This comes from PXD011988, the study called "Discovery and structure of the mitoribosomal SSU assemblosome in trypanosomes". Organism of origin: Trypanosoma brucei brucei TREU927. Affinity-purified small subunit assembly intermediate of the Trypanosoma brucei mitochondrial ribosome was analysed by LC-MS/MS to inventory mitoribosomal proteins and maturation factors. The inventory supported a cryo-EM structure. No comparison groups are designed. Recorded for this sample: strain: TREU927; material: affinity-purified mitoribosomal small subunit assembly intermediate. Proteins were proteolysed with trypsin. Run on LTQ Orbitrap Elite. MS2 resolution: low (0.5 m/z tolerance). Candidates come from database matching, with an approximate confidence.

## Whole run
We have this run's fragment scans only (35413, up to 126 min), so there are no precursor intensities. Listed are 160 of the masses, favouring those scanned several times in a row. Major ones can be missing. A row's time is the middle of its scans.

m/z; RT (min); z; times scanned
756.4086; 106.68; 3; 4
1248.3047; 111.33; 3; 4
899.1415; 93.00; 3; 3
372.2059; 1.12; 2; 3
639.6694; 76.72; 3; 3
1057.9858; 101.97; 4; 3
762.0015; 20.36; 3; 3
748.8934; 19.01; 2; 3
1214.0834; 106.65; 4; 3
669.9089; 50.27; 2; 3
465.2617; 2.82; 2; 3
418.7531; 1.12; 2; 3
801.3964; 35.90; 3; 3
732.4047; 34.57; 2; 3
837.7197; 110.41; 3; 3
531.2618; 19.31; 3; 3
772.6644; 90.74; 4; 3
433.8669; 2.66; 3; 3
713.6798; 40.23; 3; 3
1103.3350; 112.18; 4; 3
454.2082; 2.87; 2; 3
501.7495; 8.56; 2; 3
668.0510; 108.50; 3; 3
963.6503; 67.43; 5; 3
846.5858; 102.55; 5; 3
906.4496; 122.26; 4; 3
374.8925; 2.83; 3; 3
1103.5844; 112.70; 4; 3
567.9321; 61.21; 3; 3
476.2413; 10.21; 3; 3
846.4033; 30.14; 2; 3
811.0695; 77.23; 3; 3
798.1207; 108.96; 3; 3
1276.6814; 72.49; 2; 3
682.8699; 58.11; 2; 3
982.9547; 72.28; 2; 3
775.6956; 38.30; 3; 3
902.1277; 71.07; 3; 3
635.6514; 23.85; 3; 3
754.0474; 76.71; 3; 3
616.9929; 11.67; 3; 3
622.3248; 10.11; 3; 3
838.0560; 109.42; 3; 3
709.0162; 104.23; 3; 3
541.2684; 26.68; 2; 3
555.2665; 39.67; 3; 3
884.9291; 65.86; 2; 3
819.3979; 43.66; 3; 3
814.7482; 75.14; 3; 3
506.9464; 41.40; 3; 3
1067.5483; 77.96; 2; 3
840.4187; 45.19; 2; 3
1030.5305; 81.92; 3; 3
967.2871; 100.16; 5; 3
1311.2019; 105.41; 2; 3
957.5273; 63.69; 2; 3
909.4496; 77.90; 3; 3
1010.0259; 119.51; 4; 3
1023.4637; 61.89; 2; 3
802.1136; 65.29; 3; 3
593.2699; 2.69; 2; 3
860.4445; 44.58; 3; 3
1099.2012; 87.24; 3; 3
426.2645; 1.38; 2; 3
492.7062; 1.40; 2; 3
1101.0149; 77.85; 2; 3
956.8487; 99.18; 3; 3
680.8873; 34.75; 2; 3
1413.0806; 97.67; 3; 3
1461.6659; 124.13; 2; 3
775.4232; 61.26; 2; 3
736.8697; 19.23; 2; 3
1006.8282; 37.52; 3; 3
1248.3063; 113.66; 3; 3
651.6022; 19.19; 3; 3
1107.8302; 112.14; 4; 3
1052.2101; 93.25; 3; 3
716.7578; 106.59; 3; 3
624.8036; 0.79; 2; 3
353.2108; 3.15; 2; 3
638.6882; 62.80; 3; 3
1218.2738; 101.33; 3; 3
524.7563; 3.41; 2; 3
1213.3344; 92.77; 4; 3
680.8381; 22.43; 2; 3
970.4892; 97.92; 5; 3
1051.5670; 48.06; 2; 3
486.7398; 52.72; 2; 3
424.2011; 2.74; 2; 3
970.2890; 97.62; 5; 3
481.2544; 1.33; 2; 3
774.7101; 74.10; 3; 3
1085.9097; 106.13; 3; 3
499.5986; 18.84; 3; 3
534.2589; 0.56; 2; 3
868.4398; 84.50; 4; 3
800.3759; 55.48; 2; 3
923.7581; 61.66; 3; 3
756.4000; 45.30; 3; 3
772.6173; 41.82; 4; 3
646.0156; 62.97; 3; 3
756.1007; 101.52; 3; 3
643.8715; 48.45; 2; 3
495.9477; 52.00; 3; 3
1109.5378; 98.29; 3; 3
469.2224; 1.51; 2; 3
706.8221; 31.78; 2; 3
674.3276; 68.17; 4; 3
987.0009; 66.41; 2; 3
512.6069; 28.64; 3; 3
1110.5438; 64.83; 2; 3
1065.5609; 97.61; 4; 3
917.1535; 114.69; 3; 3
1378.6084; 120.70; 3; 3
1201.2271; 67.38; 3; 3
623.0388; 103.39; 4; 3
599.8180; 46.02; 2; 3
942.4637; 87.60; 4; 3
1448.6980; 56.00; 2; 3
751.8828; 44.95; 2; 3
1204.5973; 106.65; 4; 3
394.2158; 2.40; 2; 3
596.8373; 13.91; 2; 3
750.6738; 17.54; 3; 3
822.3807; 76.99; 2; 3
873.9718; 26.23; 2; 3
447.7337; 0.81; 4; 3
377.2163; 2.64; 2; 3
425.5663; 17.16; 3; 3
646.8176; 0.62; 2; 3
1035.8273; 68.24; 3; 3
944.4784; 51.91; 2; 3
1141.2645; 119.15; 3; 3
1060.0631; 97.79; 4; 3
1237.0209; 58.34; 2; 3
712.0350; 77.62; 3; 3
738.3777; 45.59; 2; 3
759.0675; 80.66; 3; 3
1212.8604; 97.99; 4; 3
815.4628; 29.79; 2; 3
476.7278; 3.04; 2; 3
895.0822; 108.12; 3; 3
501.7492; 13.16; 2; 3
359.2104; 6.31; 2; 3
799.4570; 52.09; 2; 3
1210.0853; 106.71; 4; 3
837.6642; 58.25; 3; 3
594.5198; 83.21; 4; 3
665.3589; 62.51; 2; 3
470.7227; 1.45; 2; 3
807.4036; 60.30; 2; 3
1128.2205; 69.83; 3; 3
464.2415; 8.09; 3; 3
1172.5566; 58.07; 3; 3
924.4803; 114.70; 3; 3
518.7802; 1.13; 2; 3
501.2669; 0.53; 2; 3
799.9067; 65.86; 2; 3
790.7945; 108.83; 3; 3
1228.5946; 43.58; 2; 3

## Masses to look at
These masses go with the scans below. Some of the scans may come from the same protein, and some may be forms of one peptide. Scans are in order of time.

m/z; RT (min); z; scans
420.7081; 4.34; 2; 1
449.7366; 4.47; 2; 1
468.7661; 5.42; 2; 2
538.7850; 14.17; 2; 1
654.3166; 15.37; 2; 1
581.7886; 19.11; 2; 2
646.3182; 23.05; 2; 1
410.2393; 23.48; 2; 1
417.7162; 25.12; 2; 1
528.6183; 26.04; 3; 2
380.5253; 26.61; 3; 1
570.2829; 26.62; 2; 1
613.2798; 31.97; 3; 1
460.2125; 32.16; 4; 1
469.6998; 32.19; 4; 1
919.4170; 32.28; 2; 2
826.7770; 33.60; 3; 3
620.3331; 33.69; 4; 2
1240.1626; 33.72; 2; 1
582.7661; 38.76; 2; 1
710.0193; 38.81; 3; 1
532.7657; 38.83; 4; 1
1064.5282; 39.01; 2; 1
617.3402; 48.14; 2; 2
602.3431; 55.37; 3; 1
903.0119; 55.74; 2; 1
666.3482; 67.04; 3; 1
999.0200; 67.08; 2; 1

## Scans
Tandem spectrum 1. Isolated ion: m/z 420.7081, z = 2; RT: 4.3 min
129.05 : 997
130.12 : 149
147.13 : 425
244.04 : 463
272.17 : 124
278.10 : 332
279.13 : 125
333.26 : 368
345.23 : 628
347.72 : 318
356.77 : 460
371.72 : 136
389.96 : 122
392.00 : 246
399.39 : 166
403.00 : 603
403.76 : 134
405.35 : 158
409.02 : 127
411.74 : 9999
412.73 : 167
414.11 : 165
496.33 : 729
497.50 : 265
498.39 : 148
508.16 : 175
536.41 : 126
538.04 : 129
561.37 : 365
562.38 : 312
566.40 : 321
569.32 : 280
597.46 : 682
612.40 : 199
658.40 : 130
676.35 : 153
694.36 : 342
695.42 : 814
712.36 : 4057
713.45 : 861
Peak annotations:
* 147.13 = y1 +K
* 333.26 = y3 +SV
* 496.33 = y4 +Y
* 597.46 = y5 +T
* 712.36 = y6 +D
* 356.77 = y6++
* 129.05 = b2 +GA
* 244.04 = b3 +D
* 345.23 = b4 +T
* 695.42 = y6-NH3
* 411.74 = prec-H2O++
* 497.50 = y4 isotope
* 713.45 = y6 isotope
What it could be:
1) GADTYSVK [0.99]
Source protein: Uncharacterized protein (Tb11.02.3180, Q385L8)

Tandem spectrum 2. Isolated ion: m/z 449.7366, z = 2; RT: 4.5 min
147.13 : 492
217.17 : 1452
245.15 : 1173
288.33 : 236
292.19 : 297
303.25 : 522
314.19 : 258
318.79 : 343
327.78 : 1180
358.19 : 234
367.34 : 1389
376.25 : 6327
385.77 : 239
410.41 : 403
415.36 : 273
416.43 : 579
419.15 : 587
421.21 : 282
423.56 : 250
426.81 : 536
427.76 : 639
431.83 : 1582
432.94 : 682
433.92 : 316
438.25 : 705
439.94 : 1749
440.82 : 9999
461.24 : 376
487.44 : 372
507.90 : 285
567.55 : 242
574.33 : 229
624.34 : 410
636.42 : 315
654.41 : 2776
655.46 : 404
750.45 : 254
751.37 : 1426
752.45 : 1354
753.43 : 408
Peak annotations:
* 147.13 = y1 +K
* 438.25 = y3 +YK
* 654.41 = y5 +SE
* 327.78 = y5++
* 751.37 = y6 +P
* 376.25 = y6++
* 245.15 = b2 +FP
* 461.24 = b4 +SE
* 624.34 = b5 +Y
* 421.21 = y3-NH3
* 636.42 = y5-H2O
* 367.34 = y6-H2O++
* 314.19 = b3-H2O
* 217.17 = a2
* 440.82 = prec-H2O++
* 655.46 = y5 isotope
What it could be:
1) FPSEYKK [0.99]
Source protein: Uncharacterized protein (Tb11.02.3180, Q385L8)

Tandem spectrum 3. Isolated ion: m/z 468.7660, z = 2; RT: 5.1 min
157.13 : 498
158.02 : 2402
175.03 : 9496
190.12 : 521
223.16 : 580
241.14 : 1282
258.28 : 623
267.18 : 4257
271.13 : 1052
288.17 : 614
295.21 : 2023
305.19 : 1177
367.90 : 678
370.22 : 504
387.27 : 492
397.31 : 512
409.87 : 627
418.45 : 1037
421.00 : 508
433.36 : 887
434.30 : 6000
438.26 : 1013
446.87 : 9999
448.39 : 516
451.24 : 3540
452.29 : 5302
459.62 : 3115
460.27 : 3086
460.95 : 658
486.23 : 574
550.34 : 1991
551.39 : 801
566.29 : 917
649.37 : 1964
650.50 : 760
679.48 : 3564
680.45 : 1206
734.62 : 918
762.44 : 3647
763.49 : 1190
Peak annotations:
* 175.03 = y1 +R
* 288.17 = y2 +L
* 451.24 = y3 +Y
* 550.34 = y4 +V
* 679.48 = y5 +E
* 418.45 = y6++ +R
* 258.28 = b2 +TR
* 387.27 = b3 +E
* 486.23 = b4 +V
* 649.37 = b5 +Y
* 762.44 = b6 +L
* 157.13 = y1-H2O
* 158.02 = y1-NH3
* 271.13 = y2-NH3
* 433.36 = y3-H2O
* 434.30 = y3-NH3
* 241.14 = b2-NH3
* 370.22 = b3-NH3
* 459.62 = prec-H2O++
* 551.39 = y4 isotope
* 650.50 = b5 isotope
* 680.45 = y5 isotope
* 763.49 = b6 isotope
What it could be:
1) TREVYLR [0.99]
Source protein: Uncharacterized protein (Tb11.02.3180, Q385L8)

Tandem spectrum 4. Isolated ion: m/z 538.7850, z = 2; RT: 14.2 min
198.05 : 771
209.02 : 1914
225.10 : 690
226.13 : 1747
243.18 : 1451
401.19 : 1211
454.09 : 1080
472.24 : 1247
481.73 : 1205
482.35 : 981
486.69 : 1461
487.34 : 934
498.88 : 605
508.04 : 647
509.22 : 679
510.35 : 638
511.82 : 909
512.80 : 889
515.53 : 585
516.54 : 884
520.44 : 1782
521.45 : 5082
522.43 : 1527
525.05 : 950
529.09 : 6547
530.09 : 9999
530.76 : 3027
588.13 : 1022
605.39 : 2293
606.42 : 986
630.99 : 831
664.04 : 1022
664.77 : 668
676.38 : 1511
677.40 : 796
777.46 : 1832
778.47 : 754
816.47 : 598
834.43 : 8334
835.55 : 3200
Peak annotations:
* 605.39 = y4
* 676.38 = y5 +A
* 777.46 = y6 +T
* 834.43 = y7 +G
* 481.73 = y8++ +K
* 243.18 = b2 +NK
* 401.19 = b4 +GT
* 472.24 = b5 +A
* 816.47 = y7-H2O
* 225.10 = b2-H2O
* 226.13 = b2-NH3
* 530.09 = prec-H2O++
* 530.76 = prec-NH3++
* 606.42 = y4 isotope
* 677.40 = y5 isotope
* 778.47 = y6 isotope
* 835.55 = y7 isotope
What it could be:
1) NKGTAPWFR [0.99]
Source protein: Uncharacterized protein (Tb11.02.3180, Q385L8)

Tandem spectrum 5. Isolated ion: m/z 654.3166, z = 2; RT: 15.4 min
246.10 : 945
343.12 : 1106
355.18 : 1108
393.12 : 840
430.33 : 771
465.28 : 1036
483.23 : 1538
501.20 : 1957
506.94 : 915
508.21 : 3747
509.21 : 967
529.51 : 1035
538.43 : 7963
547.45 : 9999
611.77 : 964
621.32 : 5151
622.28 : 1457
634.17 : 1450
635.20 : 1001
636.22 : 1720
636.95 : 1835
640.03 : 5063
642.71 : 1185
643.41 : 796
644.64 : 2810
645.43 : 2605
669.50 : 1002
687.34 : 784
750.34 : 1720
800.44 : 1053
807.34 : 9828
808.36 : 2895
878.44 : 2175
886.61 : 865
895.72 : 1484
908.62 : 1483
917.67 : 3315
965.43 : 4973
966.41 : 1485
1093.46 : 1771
Peak annotations:
* 246.10 = y2 +AR
* 393.12 = y3 +M(ox)
* 508.21 = y4 +D
* 621.32 = y5 +L
* 750.34 = y6 +E
* 807.34 = y7 +G
* 878.44 = y8 +A
* 965.43 = y9 +S
* 1093.46 = y10 +Q
* 547.45 = y10++
* 343.12 = b3 +TLQ
* 430.33 = b4 +S
* 501.20 = b5 +A
* 687.34 = b7 +GE
* 800.44 = b8 +L
* 538.43 = y10-H2O++
* 483.23 = b5-H2O
* 509.21 = y4 isotope
* 622.28 = y5 isotope
* 808.36 = y7 isotope
* 966.41 = y9 isotope
What it could be:
1) TLQSAGELDM(ox)AR [0.99]
Source protein: Uncharacterized protein (Tb11.02.3180, Q385L8)

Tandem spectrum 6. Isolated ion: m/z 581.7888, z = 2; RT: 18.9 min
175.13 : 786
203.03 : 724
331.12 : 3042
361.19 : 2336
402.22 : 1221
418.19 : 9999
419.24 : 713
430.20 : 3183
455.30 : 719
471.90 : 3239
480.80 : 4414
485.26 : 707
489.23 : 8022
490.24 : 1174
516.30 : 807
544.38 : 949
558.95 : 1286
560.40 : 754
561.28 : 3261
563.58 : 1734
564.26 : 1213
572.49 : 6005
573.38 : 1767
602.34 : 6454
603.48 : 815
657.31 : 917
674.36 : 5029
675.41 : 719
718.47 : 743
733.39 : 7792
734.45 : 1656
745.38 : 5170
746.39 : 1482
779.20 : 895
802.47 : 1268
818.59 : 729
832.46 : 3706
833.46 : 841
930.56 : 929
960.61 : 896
Peak annotations:
* 361.19 = y3 +GER
* 418.19 = y4 +G
* 489.23 = y5 +A
* 602.34 = y6 +L
* 733.39 = y7 +M
* 832.46 = y8 +V
* 960.61 = y9 +Q
* 480.80 = y9++
* 516.30 = y10++ +A
* 203.03 = b2 +MA
* 331.12 = b3 +Q
* 430.20 = b4 +V
* 561.28 = b5 +M
* 674.36 = b6 +L
* 745.38 = b7 +A
* 802.47 = b8 +G
* 657.31 = b6-NH3
* 402.22 = a4
* 572.49 = prec-H2O++
* 419.24 = y4 isotope
* 490.24 = y5 isotope
* 603.48 = y6 isotope
* 675.41 = b6 isotope
* 734.45 = y7 isotope
* 746.39 = b7 isotope
* 833.46 = y8 isotope
What it could be:
1) MAQVMLAGGER [0.99]
Source protein: Uncharacterized protein (Tb11.02.3180, Q385L8)

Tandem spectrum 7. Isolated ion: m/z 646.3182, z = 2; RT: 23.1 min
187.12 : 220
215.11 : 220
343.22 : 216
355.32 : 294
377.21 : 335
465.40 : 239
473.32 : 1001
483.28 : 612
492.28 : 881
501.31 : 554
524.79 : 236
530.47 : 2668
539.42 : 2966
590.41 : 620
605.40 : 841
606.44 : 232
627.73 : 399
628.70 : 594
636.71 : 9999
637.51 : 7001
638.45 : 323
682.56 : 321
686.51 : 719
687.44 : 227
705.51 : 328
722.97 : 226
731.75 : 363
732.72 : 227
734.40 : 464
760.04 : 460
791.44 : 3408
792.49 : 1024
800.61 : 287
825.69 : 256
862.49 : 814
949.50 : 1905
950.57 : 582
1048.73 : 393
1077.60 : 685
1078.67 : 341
Against scan 5, the neutral mass is about 16.00 Da lighter. Shared peaks include scan 5's b3, b5 and b8. Shifted by that mass: scan 5's y3 to 377.21, y4 to 492.28, y5 to 605.40, y6 to 734.40, y7 to 791.44.
Peak annotations:
* 377.21 = y3 +MAR
* 492.28 = y4 +D
* 605.40 = y5 +L
* 734.40 = y6 +E
* 791.44 = y7 +G
* 862.49 = y8 +A
* 949.50 = y9 +S
* 1077.60 = y10 +Q
* 539.42 = y10++
* 215.11 = b2 +TL
* 343.22 = b3 +Q
* 501.31 = b5 +SA
* 800.61 = b8 +GEL
* 530.47 = y10-H2O++
* 483.28 = b5-H2O
* 187.12 = a2
* 473.32 = a5
* 606.44 = y5 isotope
* 792.49 = y7 isotope
* 950.57 = y9 isotope
* 1078.67 = y10 isotope
What it could be:
1) TLQSAGELDMAR [0.99]
Source protein: Uncharacterized protein (Tb11.02.3180, Q385L8)

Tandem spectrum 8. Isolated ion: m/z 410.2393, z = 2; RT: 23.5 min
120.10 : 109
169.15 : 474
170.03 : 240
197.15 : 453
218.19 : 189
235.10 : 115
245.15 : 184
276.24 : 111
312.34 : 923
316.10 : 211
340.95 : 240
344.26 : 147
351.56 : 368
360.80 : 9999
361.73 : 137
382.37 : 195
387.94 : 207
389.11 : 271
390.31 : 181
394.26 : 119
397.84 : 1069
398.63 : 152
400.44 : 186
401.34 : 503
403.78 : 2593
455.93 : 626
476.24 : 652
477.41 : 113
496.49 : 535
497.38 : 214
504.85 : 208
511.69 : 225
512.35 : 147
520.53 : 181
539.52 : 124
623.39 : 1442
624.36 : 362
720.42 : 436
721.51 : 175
Peak annotations:
* 476.24 = y4
* 623.39 = y5 +F
* 312.34 = y5++
* 720.42 = y6 +P
* 360.80 = y6++
* 197.15 = b2 +VP
* 169.15 = a2
* 316.10 = a3
* 401.34 = prec-H2O++
* 477.41 = y4 isotope
* 624.36 = y5 isotope
* 721.51 = y6 isotope
What it could be:
1) VPFSLTR [0.90]
Source protein: Uncharacterized protein (Tb11.02.3180, Q385L8)

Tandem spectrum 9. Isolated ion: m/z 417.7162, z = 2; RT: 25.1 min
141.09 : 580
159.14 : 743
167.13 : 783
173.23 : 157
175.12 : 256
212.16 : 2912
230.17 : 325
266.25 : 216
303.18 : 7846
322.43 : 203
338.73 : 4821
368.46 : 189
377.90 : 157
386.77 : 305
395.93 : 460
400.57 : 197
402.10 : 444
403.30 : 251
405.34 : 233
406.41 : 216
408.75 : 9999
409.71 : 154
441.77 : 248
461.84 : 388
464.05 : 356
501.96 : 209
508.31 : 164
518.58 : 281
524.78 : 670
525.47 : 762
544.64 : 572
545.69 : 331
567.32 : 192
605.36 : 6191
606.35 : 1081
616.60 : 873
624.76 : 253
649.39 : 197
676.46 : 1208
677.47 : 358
Against scan 4, this peptide measures about 242.14 Da lighter. The peaks in common include that scan's y4 and y5. Moved by the same mass: that scan's b5 to 230.17 (b3 here).
Peak annotations:
* 175.12 = y1 +R
* 508.31 = y3 +WF
* 605.36 = y4 +P
* 303.18 = y4++
* 676.46 = y5 +A
* 338.73 = y5++
* 230.17 = b3 +GTA
* 141.09 = b2-H2O
* 212.16 = b3-H2O
* 408.75 = prec-H2O++
* 606.35 = y4 isotope
* 677.47 = y5 isotope
What it could be:
1) GTAPWFR [0.80]
Source protein: Uncharacterized protein (Tb11.02.3180, Q385L8), if the peptide is right

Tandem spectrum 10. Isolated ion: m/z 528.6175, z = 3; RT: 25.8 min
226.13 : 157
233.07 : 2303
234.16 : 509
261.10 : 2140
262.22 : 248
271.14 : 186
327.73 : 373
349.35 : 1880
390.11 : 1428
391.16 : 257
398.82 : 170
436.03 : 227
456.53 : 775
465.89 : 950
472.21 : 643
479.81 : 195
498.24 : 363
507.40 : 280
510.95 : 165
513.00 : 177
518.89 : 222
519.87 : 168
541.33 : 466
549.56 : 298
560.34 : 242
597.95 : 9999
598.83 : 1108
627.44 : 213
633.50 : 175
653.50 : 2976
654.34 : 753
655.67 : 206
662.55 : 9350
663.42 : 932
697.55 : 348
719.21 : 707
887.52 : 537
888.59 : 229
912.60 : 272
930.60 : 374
Peak annotations:
* 472.21 = y4
* 349.35 = y6++ +PK
* 597.95 = y11++
* 662.55 = y12++ +E
* 261.10 = b2 +FL
* 390.11 = b3 +E
* 233.07 = a2
* 653.50 = y12-H2O++ or b12-NH3++
* 391.16 = b3 isotope
What it could be:
1) FLEPGEVDPKPISR [0.99]
Source protein: Uncharacterized protein (Tb11.02.3180, Q385L8)

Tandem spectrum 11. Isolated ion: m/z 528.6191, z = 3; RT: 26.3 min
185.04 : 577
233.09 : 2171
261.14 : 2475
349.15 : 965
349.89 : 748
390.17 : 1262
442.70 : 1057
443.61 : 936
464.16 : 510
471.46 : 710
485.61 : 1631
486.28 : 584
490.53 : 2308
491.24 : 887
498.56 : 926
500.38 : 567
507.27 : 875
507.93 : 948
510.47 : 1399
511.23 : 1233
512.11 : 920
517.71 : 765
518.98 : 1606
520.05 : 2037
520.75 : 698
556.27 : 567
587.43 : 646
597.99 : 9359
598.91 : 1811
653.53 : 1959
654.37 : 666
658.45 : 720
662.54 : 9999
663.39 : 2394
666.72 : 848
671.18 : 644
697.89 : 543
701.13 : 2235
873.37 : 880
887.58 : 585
The same precursor as scan 10. Recurring here: scan 10's b2, b3, y6++, y11++ and y12++.
Peak annotations:
* 349.15 = y6++
* 520.75 = y9++ +EVD
* 597.99 = y11++ +PG
* 662.54 = y12++ +E
* 261.14 = b2 +FL
* 390.17 = b3 +E
* 887.58 = b8
* 233.09 = a2
What it could be:
1) FLEPGEVDPKPISR [0.90]
Source protein: Uncharacterized protein (Tb11.02.3180, Q385L8)

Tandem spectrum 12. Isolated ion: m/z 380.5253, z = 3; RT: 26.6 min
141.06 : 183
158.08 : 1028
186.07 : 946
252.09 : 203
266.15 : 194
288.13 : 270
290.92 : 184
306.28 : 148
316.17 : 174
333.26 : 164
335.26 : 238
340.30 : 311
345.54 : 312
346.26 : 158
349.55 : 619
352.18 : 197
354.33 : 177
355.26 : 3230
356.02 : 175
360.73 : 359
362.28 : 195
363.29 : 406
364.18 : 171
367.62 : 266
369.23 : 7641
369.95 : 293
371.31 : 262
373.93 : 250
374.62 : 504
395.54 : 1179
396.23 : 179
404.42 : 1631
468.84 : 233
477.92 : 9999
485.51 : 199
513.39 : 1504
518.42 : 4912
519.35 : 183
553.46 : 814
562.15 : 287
Peak annotations:
* 340.30 = y5++
* 404.42 = y6++ +Q
* 477.92 = y7++ +F
* 513.39 = y8++ +A
* 186.07 = b2 +NA
* 158.08 = a2
* 374.62 = prec-H2O+++
What it could be:
1) NAFQHFFTK [0.95]
Source protein: Uncharacterized protein (Tb11.02.3180, Q385L8)

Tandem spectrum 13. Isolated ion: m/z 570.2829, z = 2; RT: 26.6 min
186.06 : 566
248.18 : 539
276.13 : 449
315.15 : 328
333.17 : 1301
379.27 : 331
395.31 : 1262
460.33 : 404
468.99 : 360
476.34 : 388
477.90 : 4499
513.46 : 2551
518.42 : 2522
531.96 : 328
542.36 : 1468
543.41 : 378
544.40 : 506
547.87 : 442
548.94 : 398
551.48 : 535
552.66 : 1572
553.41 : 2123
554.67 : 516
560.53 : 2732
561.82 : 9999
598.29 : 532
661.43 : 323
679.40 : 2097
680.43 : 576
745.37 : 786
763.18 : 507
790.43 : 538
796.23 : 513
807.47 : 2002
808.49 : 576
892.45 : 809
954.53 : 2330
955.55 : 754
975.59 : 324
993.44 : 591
Same neutral mass as scan 12, at another charge and at about the same time. Recurring here: scan 12's b2, y7++ and y8++.
Peak annotations:
* 248.18 = y2 +TK
* 395.31 = y3 +F
* 542.36 = y4 +F
* 679.40 = y5 +H
* 807.47 = y6 +Q
* 954.53 = y7 +F
* 477.90 = y7++
* 513.46 = y8++ +A
* 186.06 = b2 +NA
* 333.17 = b3 +F
* 598.29 = b5 +QH
* 745.37 = b6 +F
* 892.45 = b7 +F
* 993.44 = b8 +T
* 661.43 = y5-H2O
* 790.43 = y6-NH3
* 315.15 = b3-H2O
* 975.59 = b8-H2O
* 543.41 = y4 isotope
* 680.43 = y5 isotope
* 808.49 = y6 isotope
* 955.55 = y7 isotope
What it could be:
1) NAFQHFFTK [0.99]
Source protein: Uncharacterized protein (Tb11.02.3180, Q385L8)

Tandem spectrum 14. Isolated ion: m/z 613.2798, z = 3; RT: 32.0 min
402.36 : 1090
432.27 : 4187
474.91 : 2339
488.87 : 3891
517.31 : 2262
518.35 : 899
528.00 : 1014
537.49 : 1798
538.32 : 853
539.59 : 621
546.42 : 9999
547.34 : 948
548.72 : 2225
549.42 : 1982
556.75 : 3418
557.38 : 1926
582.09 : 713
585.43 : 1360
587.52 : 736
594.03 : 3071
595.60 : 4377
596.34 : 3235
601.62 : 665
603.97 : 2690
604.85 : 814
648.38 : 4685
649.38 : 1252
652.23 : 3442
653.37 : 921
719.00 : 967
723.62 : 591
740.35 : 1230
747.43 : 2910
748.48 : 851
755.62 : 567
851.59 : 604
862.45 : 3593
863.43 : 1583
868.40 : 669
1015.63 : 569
Peak annotations:
* 402.36 = y3 +LNR
* 517.31 = y4 +D
* 648.38 = y5 +M
* 747.43 = y6 +V
* 862.45 = y7 +D
* 594.03 = y10++ +PNL
* 652.23 = b5
* 546.42 = b9++
* 595.60 = b10++ +V
* 719.00 = b12++ +MD
* 518.35 = y4 isotope
* 649.38 = y5 isotope
* 653.37 = b5 isotope
* 748.48 = y6 isotope
What it could be:
1) HFDHDPNLDVMDLNR [0.99]
Source protein: Uncharacterized protein (Tb11.02.3180, Q385L8)

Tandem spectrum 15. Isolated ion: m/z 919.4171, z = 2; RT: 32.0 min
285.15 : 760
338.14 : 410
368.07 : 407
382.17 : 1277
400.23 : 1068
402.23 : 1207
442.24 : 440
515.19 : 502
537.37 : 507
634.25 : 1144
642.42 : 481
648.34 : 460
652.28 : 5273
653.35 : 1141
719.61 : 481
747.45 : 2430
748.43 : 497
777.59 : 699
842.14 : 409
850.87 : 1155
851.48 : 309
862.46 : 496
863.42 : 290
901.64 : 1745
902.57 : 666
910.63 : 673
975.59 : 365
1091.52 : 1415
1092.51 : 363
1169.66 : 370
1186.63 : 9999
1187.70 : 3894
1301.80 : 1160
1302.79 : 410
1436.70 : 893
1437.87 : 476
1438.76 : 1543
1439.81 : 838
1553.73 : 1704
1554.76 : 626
Same neutral mass as scan 14, at another charge and at about the same time. Shared peaks include scan 14's b5, y3, y5, y6 and y7.
Peak annotations:
* 402.23 = y3 +LNR
* 648.34 = y5 +MD
* 747.45 = y6 +V
* 862.46 = y7 +D
* 975.59 = y8 +L
* 1186.63 = y10 +PN
* 1301.80 = y11 +D
* 1438.76 = y12 +H
* 1553.73 = y13 +D
* 777.59 = y13++
* 850.87 = y14++ +F
* 285.15 = b2 +HF
* 400.23 = b3 +D
* 537.37 = b4 +H
* 652.28 = b5 +D
* 863.42 = b7 +PN
* 1091.52 = b9 +LD
* 1436.70 = b12 +VMD
* 1169.66 = y10-NH3
* 642.42 = y11-H2O++
* 842.14 = y14-H2O++
* 382.17 = b3-H2O
* 634.25 = b5-H2O
* 910.63 = prec-H2O++
* 653.35 = b5 isotope
* 748.43 = y6 isotope
* 1092.51 = b9 isotope
* 1187.70 = y10 isotope
* 1302.79 = y11 isotope
* 1437.87 = b12 isotope
* 1439.81 = y12 isotope
* 1554.76 = y13 isotope
What it could be:
1) HFDHDPNLDVMDLNR [0.99]
Source protein: Uncharacterized protein (Tb11.02.3180, Q385L8)

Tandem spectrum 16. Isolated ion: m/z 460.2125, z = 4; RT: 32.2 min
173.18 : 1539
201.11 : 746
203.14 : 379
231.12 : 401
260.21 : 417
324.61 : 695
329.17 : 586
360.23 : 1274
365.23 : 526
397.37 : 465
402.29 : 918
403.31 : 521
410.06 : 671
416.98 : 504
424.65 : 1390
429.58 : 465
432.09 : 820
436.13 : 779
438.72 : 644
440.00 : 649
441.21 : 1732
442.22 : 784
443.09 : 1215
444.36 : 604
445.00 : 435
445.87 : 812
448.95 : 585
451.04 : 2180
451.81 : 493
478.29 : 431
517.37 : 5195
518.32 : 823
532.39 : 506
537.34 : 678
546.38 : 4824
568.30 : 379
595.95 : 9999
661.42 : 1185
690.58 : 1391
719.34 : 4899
The same neutral mass as scan 14, in a different charge state and at about the same time. Recurring here: scan 14's b9++, b10++, y3 and y4.
Peak annotations:
* 402.29 = y3 +LNR
* 517.37 = y4 +D
* 537.34 = b4
* 546.38 = b9++
* 595.95 = b10++ +V
* 661.42 = b11++ +M
* 432.09 = y7++ or b7++
* 518.32 = y4 isotope
What it could be:
1) HFDHDPNLDVMDLNR [0.99]
Source protein: Uncharacterized protein (Tb11.02.3180, Q385L8)

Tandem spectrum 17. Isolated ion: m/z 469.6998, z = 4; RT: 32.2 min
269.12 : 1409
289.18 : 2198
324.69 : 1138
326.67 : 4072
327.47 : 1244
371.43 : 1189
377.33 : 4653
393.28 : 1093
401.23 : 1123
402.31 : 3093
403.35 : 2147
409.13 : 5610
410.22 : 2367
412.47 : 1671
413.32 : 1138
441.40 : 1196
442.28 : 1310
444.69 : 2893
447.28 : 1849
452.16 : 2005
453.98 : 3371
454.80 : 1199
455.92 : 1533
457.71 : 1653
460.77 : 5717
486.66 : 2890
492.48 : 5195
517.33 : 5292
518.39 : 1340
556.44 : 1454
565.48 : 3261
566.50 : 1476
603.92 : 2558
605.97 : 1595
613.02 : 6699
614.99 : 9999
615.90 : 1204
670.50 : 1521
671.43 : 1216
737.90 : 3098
Against scan 16, this peptide measures about 37.95 Da heavier. The peaks in common include scan 16's y3 and y4. Shifted by that mass, divided by the ion's charge: scan 16's b9++ to 565.48, b10++ to 614.99.
Peak annotations:
* 289.18 = y2 +NR
* 402.31 = y3 +L
* 517.33 = y4 +D
* 613.02 = y10++
* 670.50 = y11++ +D
* 269.12 = b4++
* 565.48 = b9++
* 377.33 = b9+++
* 614.99 = b10++ +V
* 453.98 = b11+++ +M
* 737.90 = b12++ +D
* 492.48 = b12+++
* 605.97 = b10-H2O++
* 518.39 = y4 isotope
What it could be:
1) HFDHDPNLDVMDLNR plus a calcium ion in place of two protons (+37.947 Da), site not determined [0.90]
Source protein: Uncharacterized protein (Tb11.02.3180, Q385L8)

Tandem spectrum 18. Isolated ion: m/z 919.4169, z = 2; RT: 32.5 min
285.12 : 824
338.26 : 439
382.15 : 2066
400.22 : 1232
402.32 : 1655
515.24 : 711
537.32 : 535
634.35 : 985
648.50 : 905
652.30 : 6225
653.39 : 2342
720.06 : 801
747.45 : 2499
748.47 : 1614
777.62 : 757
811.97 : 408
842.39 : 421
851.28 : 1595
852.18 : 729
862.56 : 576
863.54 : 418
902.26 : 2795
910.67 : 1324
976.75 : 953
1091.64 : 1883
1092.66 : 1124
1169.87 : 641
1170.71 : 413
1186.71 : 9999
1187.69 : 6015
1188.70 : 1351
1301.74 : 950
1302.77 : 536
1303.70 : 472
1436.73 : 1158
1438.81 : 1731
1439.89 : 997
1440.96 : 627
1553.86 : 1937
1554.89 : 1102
The same precursor as scan 15 and at about the same time. Recurring here: that scan's y6, y7, y10, y11, y12, y13, y13++ and y14++.
Peak annotations:
* 402.32 = y3 +LNR
* 648.50 = y5 +MD
* 747.45 = y6 +V
* 862.56 = y7 +D
* 1186.71 = y10 +PNL
* 1301.74 = y11 +D
* 1438.81 = y12 +H
* 720.06 = y12++
* 1553.86 = y13 +D
* 777.62 = y13++
* 851.28 = y14++ +F
* 285.12 = b2 +HF
* 400.22 = b3 +D
* 537.32 = b4 +H
* 652.30 = b5 +D
* 1091.64 = b9
* 1436.73 = b12 +VMD
* 382.15 = b3-H2O
* 634.35 = b5-H2O
* 910.67 = prec-H2O++
* 653.39 = b5 isotope
* 1092.66 = b9 isotope
* 1187.69 = y10 isotope
* 1302.77 = y11 isotope
* 1439.89 = y12 isotope
* 1554.89 = y13 isotope
What it could be:
1) HFDHDPNLDVMDLNR [0.99]
Source protein: Uncharacterized protein (Tb11.02.3180, Q385L8)

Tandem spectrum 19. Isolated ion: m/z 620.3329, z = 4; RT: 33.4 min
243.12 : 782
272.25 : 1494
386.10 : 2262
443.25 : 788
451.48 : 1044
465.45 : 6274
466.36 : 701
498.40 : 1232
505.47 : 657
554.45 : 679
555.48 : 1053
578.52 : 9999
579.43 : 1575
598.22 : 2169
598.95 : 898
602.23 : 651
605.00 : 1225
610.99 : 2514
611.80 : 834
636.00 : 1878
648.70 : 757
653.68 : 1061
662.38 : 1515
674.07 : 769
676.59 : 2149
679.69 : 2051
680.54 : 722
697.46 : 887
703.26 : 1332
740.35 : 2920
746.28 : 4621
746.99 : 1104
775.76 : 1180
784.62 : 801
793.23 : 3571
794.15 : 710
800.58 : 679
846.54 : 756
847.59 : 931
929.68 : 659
Peak annotations:
* 578.52 = y10++
* 676.59 = y12++ +PV
* 451.48 = y12+++
* 598.22 = y16+++
* 636.00 = y17+++ +L
* 679.69 = y18+++ +M
* 703.26 = y19+++ +A
* 746.28 = y20+++ +E
* 243.12 = b2 +LE
* 443.25 = b4 +EA
* 662.38 = b12++
* 465.45 = b8++ or y8++
* 775.76 = y14++ or b14++
What it could be:
1) LEEAMLNKPTPVPEPPNPHLVR [0.90]
Source protein: Uncharacterized protein (Tb11.02.3180, Q385L8)

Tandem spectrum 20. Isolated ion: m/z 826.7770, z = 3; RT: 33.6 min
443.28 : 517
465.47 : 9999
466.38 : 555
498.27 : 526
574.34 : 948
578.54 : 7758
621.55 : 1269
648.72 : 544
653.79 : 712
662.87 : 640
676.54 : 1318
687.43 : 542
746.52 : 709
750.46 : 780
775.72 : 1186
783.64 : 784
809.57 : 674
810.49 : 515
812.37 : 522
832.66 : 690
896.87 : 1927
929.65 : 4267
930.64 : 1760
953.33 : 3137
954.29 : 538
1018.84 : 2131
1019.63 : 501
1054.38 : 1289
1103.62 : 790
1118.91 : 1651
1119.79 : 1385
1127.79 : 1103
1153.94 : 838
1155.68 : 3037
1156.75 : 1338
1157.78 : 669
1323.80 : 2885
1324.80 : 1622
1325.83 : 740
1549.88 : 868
Same neutral mass as scan 19, at another charge and at about the same time. Shared peaks include that scan's b4, y10++ and y12++.
Peak annotations:
* 621.55 = y5
* 832.66 = y7 +PN
* 929.65 = y8 +P
* 1155.68 = y10 +PE
* 578.54 = y10++
* 676.54 = y12++ +PV
* 896.87 = y16++
* 953.33 = y17++ +L
* 1018.84 = y18++ +M
* 1054.38 = y19++ +A
* 1118.91 = y20++ +E
* 443.28 = b4
* 574.34 = b5 +M
* 687.43 = b6 +L
* 1127.79 = b10
* 1323.80 = b12 +PV
* 465.47 = b8++ or y8++
* 775.72 = y14++ or b14++
* 1549.88 = b14 or y14
* 930.64 = y8 isotope
* 1156.75 = y10 isotope
* 1324.80 = b12 isotope
What it could be:
1) LEEAMLNKPTPVPEPPNPHLVR [0.99]
Source protein: Uncharacterized protein (Tb11.02.3180, Q385L8)

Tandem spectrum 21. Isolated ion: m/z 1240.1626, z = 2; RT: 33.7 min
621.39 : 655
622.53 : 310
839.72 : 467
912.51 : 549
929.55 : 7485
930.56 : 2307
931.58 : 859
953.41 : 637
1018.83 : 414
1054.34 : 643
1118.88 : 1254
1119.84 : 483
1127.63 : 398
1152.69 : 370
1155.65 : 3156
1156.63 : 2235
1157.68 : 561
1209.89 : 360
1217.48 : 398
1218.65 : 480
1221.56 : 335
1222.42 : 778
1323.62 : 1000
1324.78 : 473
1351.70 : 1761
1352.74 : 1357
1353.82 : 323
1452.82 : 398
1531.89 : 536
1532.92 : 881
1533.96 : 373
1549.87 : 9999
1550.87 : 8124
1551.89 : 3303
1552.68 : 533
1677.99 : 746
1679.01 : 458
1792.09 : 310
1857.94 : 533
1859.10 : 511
Peak annotations:
* 621.39 = y5
* 929.55 = y8 +PPN
* 1155.65 = y10 +PE
* 1351.70 = y12 +PV
* 1452.82 = y13 +T
* 1549.87 = y14 +P
* 1677.99 = y15 +K
* 839.72 = y15++
* 1792.09 = y16 +N
* 1018.83 = y18++ +ML
* 1054.34 = y19++ +A
* 1118.88 = y20++ +E
* 1127.63 = b10
* 1323.62 = b12 +PV
* 1857.94 = b17
* 1152.69 = b21++
* 1532.92 = y14-NH3 or b14-NH3
* 622.53 = y5 isotope
* 930.56 = y8 isotope
* 1156.63 = y10 isotope
* 1324.78 = b12 isotope
* 1352.74 = y12 isotope
* 1550.87 = y14 isotope
* 1679.01 = y15 isotope
* 1859.10 = b17 isotope
What it could be:
1) LEEAMLNKPTPVPEPPNPHLVR via the M+1 peak [0.70]
2) LEEAMLNKPTPVPEPPN(deam)PHLVR [0.20]
3) LEEAMLN(deam)KPTPVPEPPNPHLVR [0.05]
Either deamidation, or the instrument picked a heavier isotope.
Source protein: Uncharacterized protein (Tb11.02.3180, Q385L8)

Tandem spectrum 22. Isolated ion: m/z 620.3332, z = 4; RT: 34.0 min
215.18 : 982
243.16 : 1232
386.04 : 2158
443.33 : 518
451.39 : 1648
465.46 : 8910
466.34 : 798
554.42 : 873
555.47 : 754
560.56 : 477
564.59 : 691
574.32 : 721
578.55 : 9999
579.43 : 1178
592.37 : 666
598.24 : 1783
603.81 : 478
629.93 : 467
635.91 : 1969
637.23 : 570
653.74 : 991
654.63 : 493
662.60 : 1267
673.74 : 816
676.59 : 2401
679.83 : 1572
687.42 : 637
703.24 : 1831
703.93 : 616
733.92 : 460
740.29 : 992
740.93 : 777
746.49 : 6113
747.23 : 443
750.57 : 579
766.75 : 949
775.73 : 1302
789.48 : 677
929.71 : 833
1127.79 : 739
Same precursor as scan 19. The peaks in common include that scan's y10++, y12++, y12+++, y16+++, y17+++, y18+++, y19+++ and y20+++.
Peak annotations:
* 578.55 = y10++
* 676.59 = y12++ +PV
* 451.39 = y12+++
* 598.24 = y16+++
* 635.91 = y17+++ +L
* 679.83 = y18+++ +M
* 703.24 = y19+++ +A
* 746.49 = y20+++ +E
* 789.48 = y21+++ +E
* 243.16 = b2 +LE
* 443.33 = b4 +EA
* 574.32 = b5 +M
* 687.42 = b6 +L
* 1127.79 = b10
* 564.59 = b10++
* 662.60 = b12++ +PV
* 673.74 = y18-H2O+++
* 653.74 = b12-H2O++
* 215.18 = a2
* 465.46 = b8++ or y8++
* 766.75 = b14-H2O++ or y14-H2O++
* 775.73 = b14++ or y14++
* 929.71 = y8 or b8
What it could be:
1) LEEAMLNKPTPVPEPPNPHLVR [0.90]
Source protein: Uncharacterized protein (Tb11.02.3180, Q385L8)

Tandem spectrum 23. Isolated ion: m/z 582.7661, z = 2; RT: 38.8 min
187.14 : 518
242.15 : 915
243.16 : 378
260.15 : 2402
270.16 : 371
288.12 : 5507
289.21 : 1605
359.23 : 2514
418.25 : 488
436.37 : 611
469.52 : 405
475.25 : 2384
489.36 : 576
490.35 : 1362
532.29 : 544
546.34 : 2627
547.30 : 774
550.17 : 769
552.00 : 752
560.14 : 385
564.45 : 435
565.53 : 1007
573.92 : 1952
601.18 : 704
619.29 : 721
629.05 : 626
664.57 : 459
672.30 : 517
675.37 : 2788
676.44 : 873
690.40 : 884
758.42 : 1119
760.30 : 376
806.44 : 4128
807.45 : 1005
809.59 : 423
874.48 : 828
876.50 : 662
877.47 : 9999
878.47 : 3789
Peak annotations:
* 289.21 = y2 +NR
* 475.25 = y3 +W
* 546.34 = y4 +A
* 675.37 = y5 +E
* 806.44 = y6 +M
* 877.47 = y7 +A
* 532.29 = y8++ +W
* 288.12 = b2 +TW
* 359.23 = b3 +A
* 490.35 = b4 +M
* 619.29 = b5 +E
* 690.40 = b6 +A
* 876.50 = b7 +W
* 270.16 = b2-H2O
* 672.30 = b6-H2O
* 260.15 = a2
* 573.92 = prec-H2O++
* 547.30 = y4 isotope
* 676.44 = y5 isotope
* 807.45 = y6 isotope
* 878.47 = y7 isotope
What it could be:
1) TWAMEAWNR [0.99]
Source protein: Uncharacterized protein (Tb11.02.3180, Q385L8)

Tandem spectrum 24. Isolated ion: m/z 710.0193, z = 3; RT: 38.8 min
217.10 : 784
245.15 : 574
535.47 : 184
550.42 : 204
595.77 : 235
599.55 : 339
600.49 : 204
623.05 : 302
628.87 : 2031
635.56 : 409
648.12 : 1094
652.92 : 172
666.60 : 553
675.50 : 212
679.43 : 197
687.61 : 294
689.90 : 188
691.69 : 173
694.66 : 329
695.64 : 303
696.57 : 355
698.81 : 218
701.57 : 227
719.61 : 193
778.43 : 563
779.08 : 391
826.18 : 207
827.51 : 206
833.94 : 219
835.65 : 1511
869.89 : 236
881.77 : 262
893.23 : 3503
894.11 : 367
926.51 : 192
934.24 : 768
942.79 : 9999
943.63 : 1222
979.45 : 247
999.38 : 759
Peak annotations:
* 599.55 = y10++
* 778.43 = y13++ +FNP
* 835.65 = y14++ +N
* 893.23 = y15++ +D
* 942.79 = y16++ +V
* 628.87 = y16+++
* 245.15 = b2 +MI
* 217.10 = a2
* 648.12 = y11++ or b11++
What it could be:
1) MIVDNFNPQHVHYIAAMK [0.99]
Source protein: Uncharacterized protein (Tb11.02.3180, Q385L8)

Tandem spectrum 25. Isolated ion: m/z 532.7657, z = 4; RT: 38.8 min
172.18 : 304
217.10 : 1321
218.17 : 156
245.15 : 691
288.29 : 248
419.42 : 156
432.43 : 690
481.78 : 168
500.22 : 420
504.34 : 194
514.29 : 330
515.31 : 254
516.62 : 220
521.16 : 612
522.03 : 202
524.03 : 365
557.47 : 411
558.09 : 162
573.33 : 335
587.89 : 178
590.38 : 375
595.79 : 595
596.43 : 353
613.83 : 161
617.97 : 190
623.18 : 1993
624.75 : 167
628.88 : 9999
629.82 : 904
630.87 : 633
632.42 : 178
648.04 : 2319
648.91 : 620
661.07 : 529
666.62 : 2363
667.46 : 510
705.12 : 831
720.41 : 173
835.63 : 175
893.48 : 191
Peak annotations:
* 648.04 = y11++
* 432.43 = y11+++
* 705.12 = y12++ +N
* 557.47 = y14+++ +NF
* 595.79 = y15+++ +D
* 628.88 = y16+++ +V
* 666.62 = y17+++ +I
* 245.15 = b2 +MI
* 573.33 = b5 +VDN
* 217.10 = a2
What it could be:
1) MIVDNFNPQHVHYIAAMK [0.99]
Source protein: Uncharacterized protein (Tb11.02.3180, Q385L8)

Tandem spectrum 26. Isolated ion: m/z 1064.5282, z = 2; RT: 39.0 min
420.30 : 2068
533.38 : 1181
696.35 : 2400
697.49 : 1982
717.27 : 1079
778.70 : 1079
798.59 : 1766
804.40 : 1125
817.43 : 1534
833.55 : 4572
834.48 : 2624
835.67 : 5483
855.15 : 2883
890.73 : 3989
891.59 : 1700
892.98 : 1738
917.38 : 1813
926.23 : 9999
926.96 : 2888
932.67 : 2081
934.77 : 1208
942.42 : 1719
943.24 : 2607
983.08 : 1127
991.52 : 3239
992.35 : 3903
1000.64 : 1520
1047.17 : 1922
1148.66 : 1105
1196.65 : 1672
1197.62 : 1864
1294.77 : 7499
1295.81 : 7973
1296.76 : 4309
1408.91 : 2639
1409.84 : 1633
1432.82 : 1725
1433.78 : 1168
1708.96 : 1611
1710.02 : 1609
Same neutral mass as scan 24, in a different charge state and at about the same time. Shared peaks include that scan's y13++, y14++, y15++ and y16++.
Peak annotations:
* 420.30 = y4
* 533.38 = y5 +I
* 696.35 = y6 +Y
* 833.55 = y7 +H
* 932.67 = y8 +V
* 1197.62 = y10 +QH
* 1294.77 = y11 +P
* 1408.91 = y12 +N
* 778.70 = y13++ +F
* 835.67 = y14++ +N
* 892.98 = y15++ +D
* 942.42 = y16++ +V
* 1196.65 = b10
* 1295.81 = b11 +V
* 1432.82 = b12 +H
* 717.27 = b12++
* 798.59 = b13++ +Y
* 1708.96 = b14 +I
* 855.15 = b14++
* 890.73 = b15++ +A
* 926.23 = b16++ +A
* 991.52 = b17++ +M
* 817.43 = b7-NH3
* 1296.76 = b11 isotope
* 1409.84 = y12 isotope
* 1433.78 = b12 isotope
* 1710.02 = b14 isotope
What it could be:
1) MIVDNFNPQHVHYIAAMK [0.99]
Source protein: Uncharacterized protein (Tb11.02.3180, Q385L8)

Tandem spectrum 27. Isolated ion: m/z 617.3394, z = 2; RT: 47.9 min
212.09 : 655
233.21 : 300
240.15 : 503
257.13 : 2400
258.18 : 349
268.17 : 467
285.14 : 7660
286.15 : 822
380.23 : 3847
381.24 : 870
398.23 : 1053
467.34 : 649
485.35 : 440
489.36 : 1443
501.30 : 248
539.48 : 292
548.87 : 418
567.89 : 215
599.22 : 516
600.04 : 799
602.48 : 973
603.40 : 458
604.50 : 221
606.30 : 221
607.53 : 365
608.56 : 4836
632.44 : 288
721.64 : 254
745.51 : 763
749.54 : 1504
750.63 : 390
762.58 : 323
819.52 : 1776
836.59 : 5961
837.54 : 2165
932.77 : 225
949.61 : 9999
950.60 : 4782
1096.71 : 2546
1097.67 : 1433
Peak annotations:
* 489.36 = y4
* 602.48 = y5 +L
* 749.54 = y6 +F
* 836.59 = y7 +S
* 949.61 = y8 +L
* 1096.71 = y9 +F
* 548.87 = y9++
* 285.14 = b2 +HF
* 398.23 = b3 +L
* 485.35 = b4 +S
* 632.44 = b5 +F
* 745.51 = b6 +L
* 819.52 = y7-NH3
* 268.17 = b2-NH3
* 380.23 = b3-H2O
* 467.34 = b4-H2O
* 257.13 = a2
* 608.56 = prec-H2O++
* 381.24 = b3-H2O isotope
* 603.40 = y5 isotope
* 750.63 = y6 isotope
* 837.54 = y7 isotope
* 950.60 = y8 isotope
* 1097.67 = y9 isotope
What it could be:
1) HFLSFLSNIR [0.99]
Source protein: Uncharacterized protein (Tb11.02.3180, Q385L8)

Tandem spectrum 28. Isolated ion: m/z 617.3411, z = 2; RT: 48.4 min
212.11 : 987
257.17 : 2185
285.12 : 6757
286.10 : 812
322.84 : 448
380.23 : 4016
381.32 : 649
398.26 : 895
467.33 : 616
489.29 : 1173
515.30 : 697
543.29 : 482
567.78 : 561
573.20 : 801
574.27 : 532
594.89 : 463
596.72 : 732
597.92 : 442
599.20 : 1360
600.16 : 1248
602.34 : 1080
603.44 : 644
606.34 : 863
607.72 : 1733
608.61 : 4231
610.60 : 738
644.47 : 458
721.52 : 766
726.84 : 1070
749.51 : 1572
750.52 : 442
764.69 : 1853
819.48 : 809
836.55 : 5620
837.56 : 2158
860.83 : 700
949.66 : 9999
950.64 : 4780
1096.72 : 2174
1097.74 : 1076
Same precursor as scan 27. Recurring here: that scan's b2, b3, y4, y5, y6, y7, y8 and y9.
Peak annotations:
* 489.29 = y4
* 602.34 = y5 +L
* 749.51 = y6 +F
* 836.55 = y7 +S
* 949.66 = y8 +L
* 1096.72 = y9 +F
* 285.12 = b2 +HF
* 398.26 = b3 +L
* 819.48 = y7-NH3
* 380.23 = b3-H2O
* 467.33 = b4-H2O
* 257.17 = a2
* 608.61 = prec-H2O++
* 381.32 = b3-H2O isotope
* 750.52 = y6 isotope
* 837.56 = y7 isotope
* 950.64 = y8 isotope
* 1097.74 = y9 isotope
What it could be:
1) HFLSFLSNIR [0.99]
Source protein: Uncharacterized protein (Tb11.02.3180, Q385L8)

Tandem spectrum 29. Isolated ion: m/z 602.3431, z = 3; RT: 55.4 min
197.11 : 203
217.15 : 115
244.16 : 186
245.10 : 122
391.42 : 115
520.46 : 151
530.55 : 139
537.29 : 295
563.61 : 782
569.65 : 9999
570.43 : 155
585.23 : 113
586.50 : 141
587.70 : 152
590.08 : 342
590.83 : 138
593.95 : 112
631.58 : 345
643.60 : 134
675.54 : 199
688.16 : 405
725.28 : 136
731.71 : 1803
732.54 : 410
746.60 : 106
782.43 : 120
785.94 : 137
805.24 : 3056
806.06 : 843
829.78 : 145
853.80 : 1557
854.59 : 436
Compared with scan 8, this peptide measures about 985.54 Da heavier. Shared peaks include scan 8's b2. Shifted by that mass, divided by the ion's charge: scan 8's y5++ to 805.24 (y13++ here), y6++ to 853.80 (y14++ here).
Peak annotations:
* 631.58 = y10++
* 688.16 = y11++ +L
* 731.71 = y12++ +S
* 805.24 = y13++ +F
* 537.29 = y13+++
* 853.80 = y14++ +P
* 569.65 = y14+++
* 197.11 = b2 +VP
What it could be:
1) VPFSLTREELLYLPK [0.99]
Source protein: Uncharacterized protein (Tb11.02.3180, Q385L8)

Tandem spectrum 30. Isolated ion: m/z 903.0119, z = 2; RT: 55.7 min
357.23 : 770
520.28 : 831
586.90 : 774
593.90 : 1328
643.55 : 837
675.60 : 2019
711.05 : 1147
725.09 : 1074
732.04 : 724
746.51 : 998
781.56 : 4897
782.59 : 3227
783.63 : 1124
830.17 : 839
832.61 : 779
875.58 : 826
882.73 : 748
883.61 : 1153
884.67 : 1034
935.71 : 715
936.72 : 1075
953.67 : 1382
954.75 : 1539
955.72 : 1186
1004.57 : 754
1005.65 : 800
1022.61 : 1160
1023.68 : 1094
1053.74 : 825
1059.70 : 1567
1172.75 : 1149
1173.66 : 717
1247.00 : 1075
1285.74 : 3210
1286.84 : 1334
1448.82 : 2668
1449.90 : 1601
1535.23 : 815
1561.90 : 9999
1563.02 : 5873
Peak annotations:
* 357.23 = y3 +LPK
* 520.28 = y4 +Y
* 746.51 = y6 +LL
* 875.58 = y7 +E
* 1004.57 = y8 +E
* 1059.70 = b9
* 1172.75 = b10 +L
* 586.90 = b10++
* 1285.74 = b11 +L
* 643.55 = b11++
* 1448.82 = b12 +Y
* 725.09 = b12++
* 1561.90 = b13 +L
* 781.56 = b13++
* 830.17 = b14++ +P
* 1173.66 = b10 isotope
* 1286.84 = b11 isotope
* 1449.90 = b12 isotope
* 1563.02 = b13 isotope
What it could be:
1) VPFSLTREELLYLPK [0.99]
Source protein: Uncharacterized protein (Tb11.02.3180, Q385L8)

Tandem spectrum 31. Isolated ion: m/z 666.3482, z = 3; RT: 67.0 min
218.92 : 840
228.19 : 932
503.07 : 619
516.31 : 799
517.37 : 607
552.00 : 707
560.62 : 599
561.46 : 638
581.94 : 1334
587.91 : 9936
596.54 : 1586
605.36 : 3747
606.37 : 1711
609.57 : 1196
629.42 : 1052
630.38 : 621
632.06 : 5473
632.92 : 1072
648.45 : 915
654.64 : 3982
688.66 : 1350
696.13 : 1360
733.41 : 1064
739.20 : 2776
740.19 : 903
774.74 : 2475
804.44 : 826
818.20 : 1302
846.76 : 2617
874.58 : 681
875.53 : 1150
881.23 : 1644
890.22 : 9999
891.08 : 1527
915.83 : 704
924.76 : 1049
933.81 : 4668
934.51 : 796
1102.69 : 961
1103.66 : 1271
Peak annotations:
* 632.06 = y10++
* 688.66 = y11++ +I
* 739.20 = y12++ +T
* 774.74 = y13++ +A
* 818.20 = y14++ +S
* 890.22 = y16++ +SG
* 933.81 = y17++ +S
* 218.92 = b2 +MS
* 503.07 = b6-H2O
* 846.76 = y15++ or b16-H2O++
What it could be:
1) MSSGSATIPQEALHWLLR [0.90]
Source protein: Uncharacterized protein (Tb11.02.3180, Q385L8)

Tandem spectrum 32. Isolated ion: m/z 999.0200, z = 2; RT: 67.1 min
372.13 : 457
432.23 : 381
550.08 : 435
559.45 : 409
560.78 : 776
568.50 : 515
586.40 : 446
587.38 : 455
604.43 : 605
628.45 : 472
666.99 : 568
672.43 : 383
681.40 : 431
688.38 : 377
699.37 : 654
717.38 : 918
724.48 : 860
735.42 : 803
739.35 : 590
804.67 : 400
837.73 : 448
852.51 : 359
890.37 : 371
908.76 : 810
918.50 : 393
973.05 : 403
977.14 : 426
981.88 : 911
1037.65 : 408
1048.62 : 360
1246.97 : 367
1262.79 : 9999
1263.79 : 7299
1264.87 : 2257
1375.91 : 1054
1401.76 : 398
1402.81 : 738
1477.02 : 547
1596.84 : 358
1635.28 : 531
Peak annotations:
* 587.38 = y4
* 724.48 = y5 +H
* 837.73 = y6 +L
* 908.76 = y7 +A
* 1037.65 = y8 +E
* 1262.79 = y10 +PQ
* 1375.91 = y11 +I
* 1477.02 = y12 +T
* 739.35 = y12++
* 735.42 = b8
* 1596.84 = b15
* 432.23 = b5-H2O
* 604.43 = b7-H2O
* 717.38 = b8-H2O
* 1263.79 = y10 isotope
What it could be:
1) MSSGSATIPQEALHWLLR [0.99]
Source protein: Uncharacterized protein (Tb11.02.3180, Q385L8)

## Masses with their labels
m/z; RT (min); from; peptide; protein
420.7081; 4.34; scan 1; GADTYSVK; Uncharacterized protein (Q385L8)
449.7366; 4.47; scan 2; FPSEYKK; Uncharacterized protein (Q385L8)
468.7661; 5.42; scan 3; TREVYLR; Uncharacterized protein (Q385L8)
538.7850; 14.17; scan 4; NKGTAPWFR; Uncharacterized protein (Q385L8)
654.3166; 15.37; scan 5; TLQSAGELDM(ox)AR; Uncharacterized protein (Q385L8)
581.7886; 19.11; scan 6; MAQVMLAGGER; Uncharacterized protein (Q385L8)
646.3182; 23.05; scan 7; TLQSAGELDMAR; Uncharacterized protein (Q385L8)
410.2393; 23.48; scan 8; VPFSLTR; Uncharacterized protein (Q385L8)
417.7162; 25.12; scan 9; GTAPWFR (uncertain); Uncharacterized protein (Q385L8), if the peptide is right
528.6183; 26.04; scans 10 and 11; FLEPGEVDPKPISR; Uncharacterized protein (Q385L8)
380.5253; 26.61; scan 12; NAFQHFFTK; Uncharacterized protein (Q385L8)
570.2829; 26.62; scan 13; NAFQHFFTK; Uncharacterized protein (Q385L8)
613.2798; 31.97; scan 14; HFDHDPNLDVMDLNR; Uncharacterized protein (Q385L8)
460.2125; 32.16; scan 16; HFDHDPNLDVMDLNR; Uncharacterized protein (Q385L8)
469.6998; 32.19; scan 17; HFDHDPNLDVMDLNR with a calcium ion in place of two protons (+37.947 Da); the site is not settled; Uncharacterized protein (Q385L8)
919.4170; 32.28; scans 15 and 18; HFDHDPNLDVMDLNR; Uncharacterized protein (Q385L8)
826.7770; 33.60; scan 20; LEEAMLNKPTPVPEPPNPHLVR; Uncharacterized protein (Q385L8)
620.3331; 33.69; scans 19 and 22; LEEAMLNKPTPVPEPPNPHLVR; Uncharacterized protein (Q385L8)
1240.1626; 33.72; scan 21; LEEAMLNKPTPVPEPPNPHLVR via the M+1 peak (uncertain); Uncharacterized protein (Q385L8)
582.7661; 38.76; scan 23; TWAMEAWNR; Uncharacterized protein (Q385L8)
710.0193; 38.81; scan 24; MIVDNFNPQHVHYIAAMK; Uncharacterized protein (Q385L8)
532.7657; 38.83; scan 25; MIVDNFNPQHVHYIAAMK; Uncharacterized protein (Q385L8)
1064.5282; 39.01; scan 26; MIVDNFNPQHVHYIAAMK; Uncharacterized protein (Q385L8)
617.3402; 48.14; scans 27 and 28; HFLSFLSNIR; Uncharacterized protein (Q385L8)
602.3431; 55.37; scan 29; VPFSLTREELLYLPK; Uncharacterized protein (Q385L8)
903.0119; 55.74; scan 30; VPFSLTREELLYLPK; Uncharacterized protein (Q385L8)
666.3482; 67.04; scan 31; MSSGSATIPQEALHWLLR; Uncharacterized protein (Q385L8)
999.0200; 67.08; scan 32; MSSGSATIPQEALHWLLR; Uncharacterized protein (Q385L8)

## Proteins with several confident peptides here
- Scans 1, 2, 3, 4, 5, 6, 7, 8, 10, 11, 12, 13, 14, 15, 16, 17, 18, 19, 20, 21, 22, 23, 24, 25, 26, 27, 28, 29, 30, 31 and 32: 16 peptides of Uncharacterized protein (Tb11.02.3180, Q385L8). These scans cover residues 96-112, 130-194, 226-234, 241-269, 273-287 and 291-339 of its 812 residues. Scan 9 may belong here too.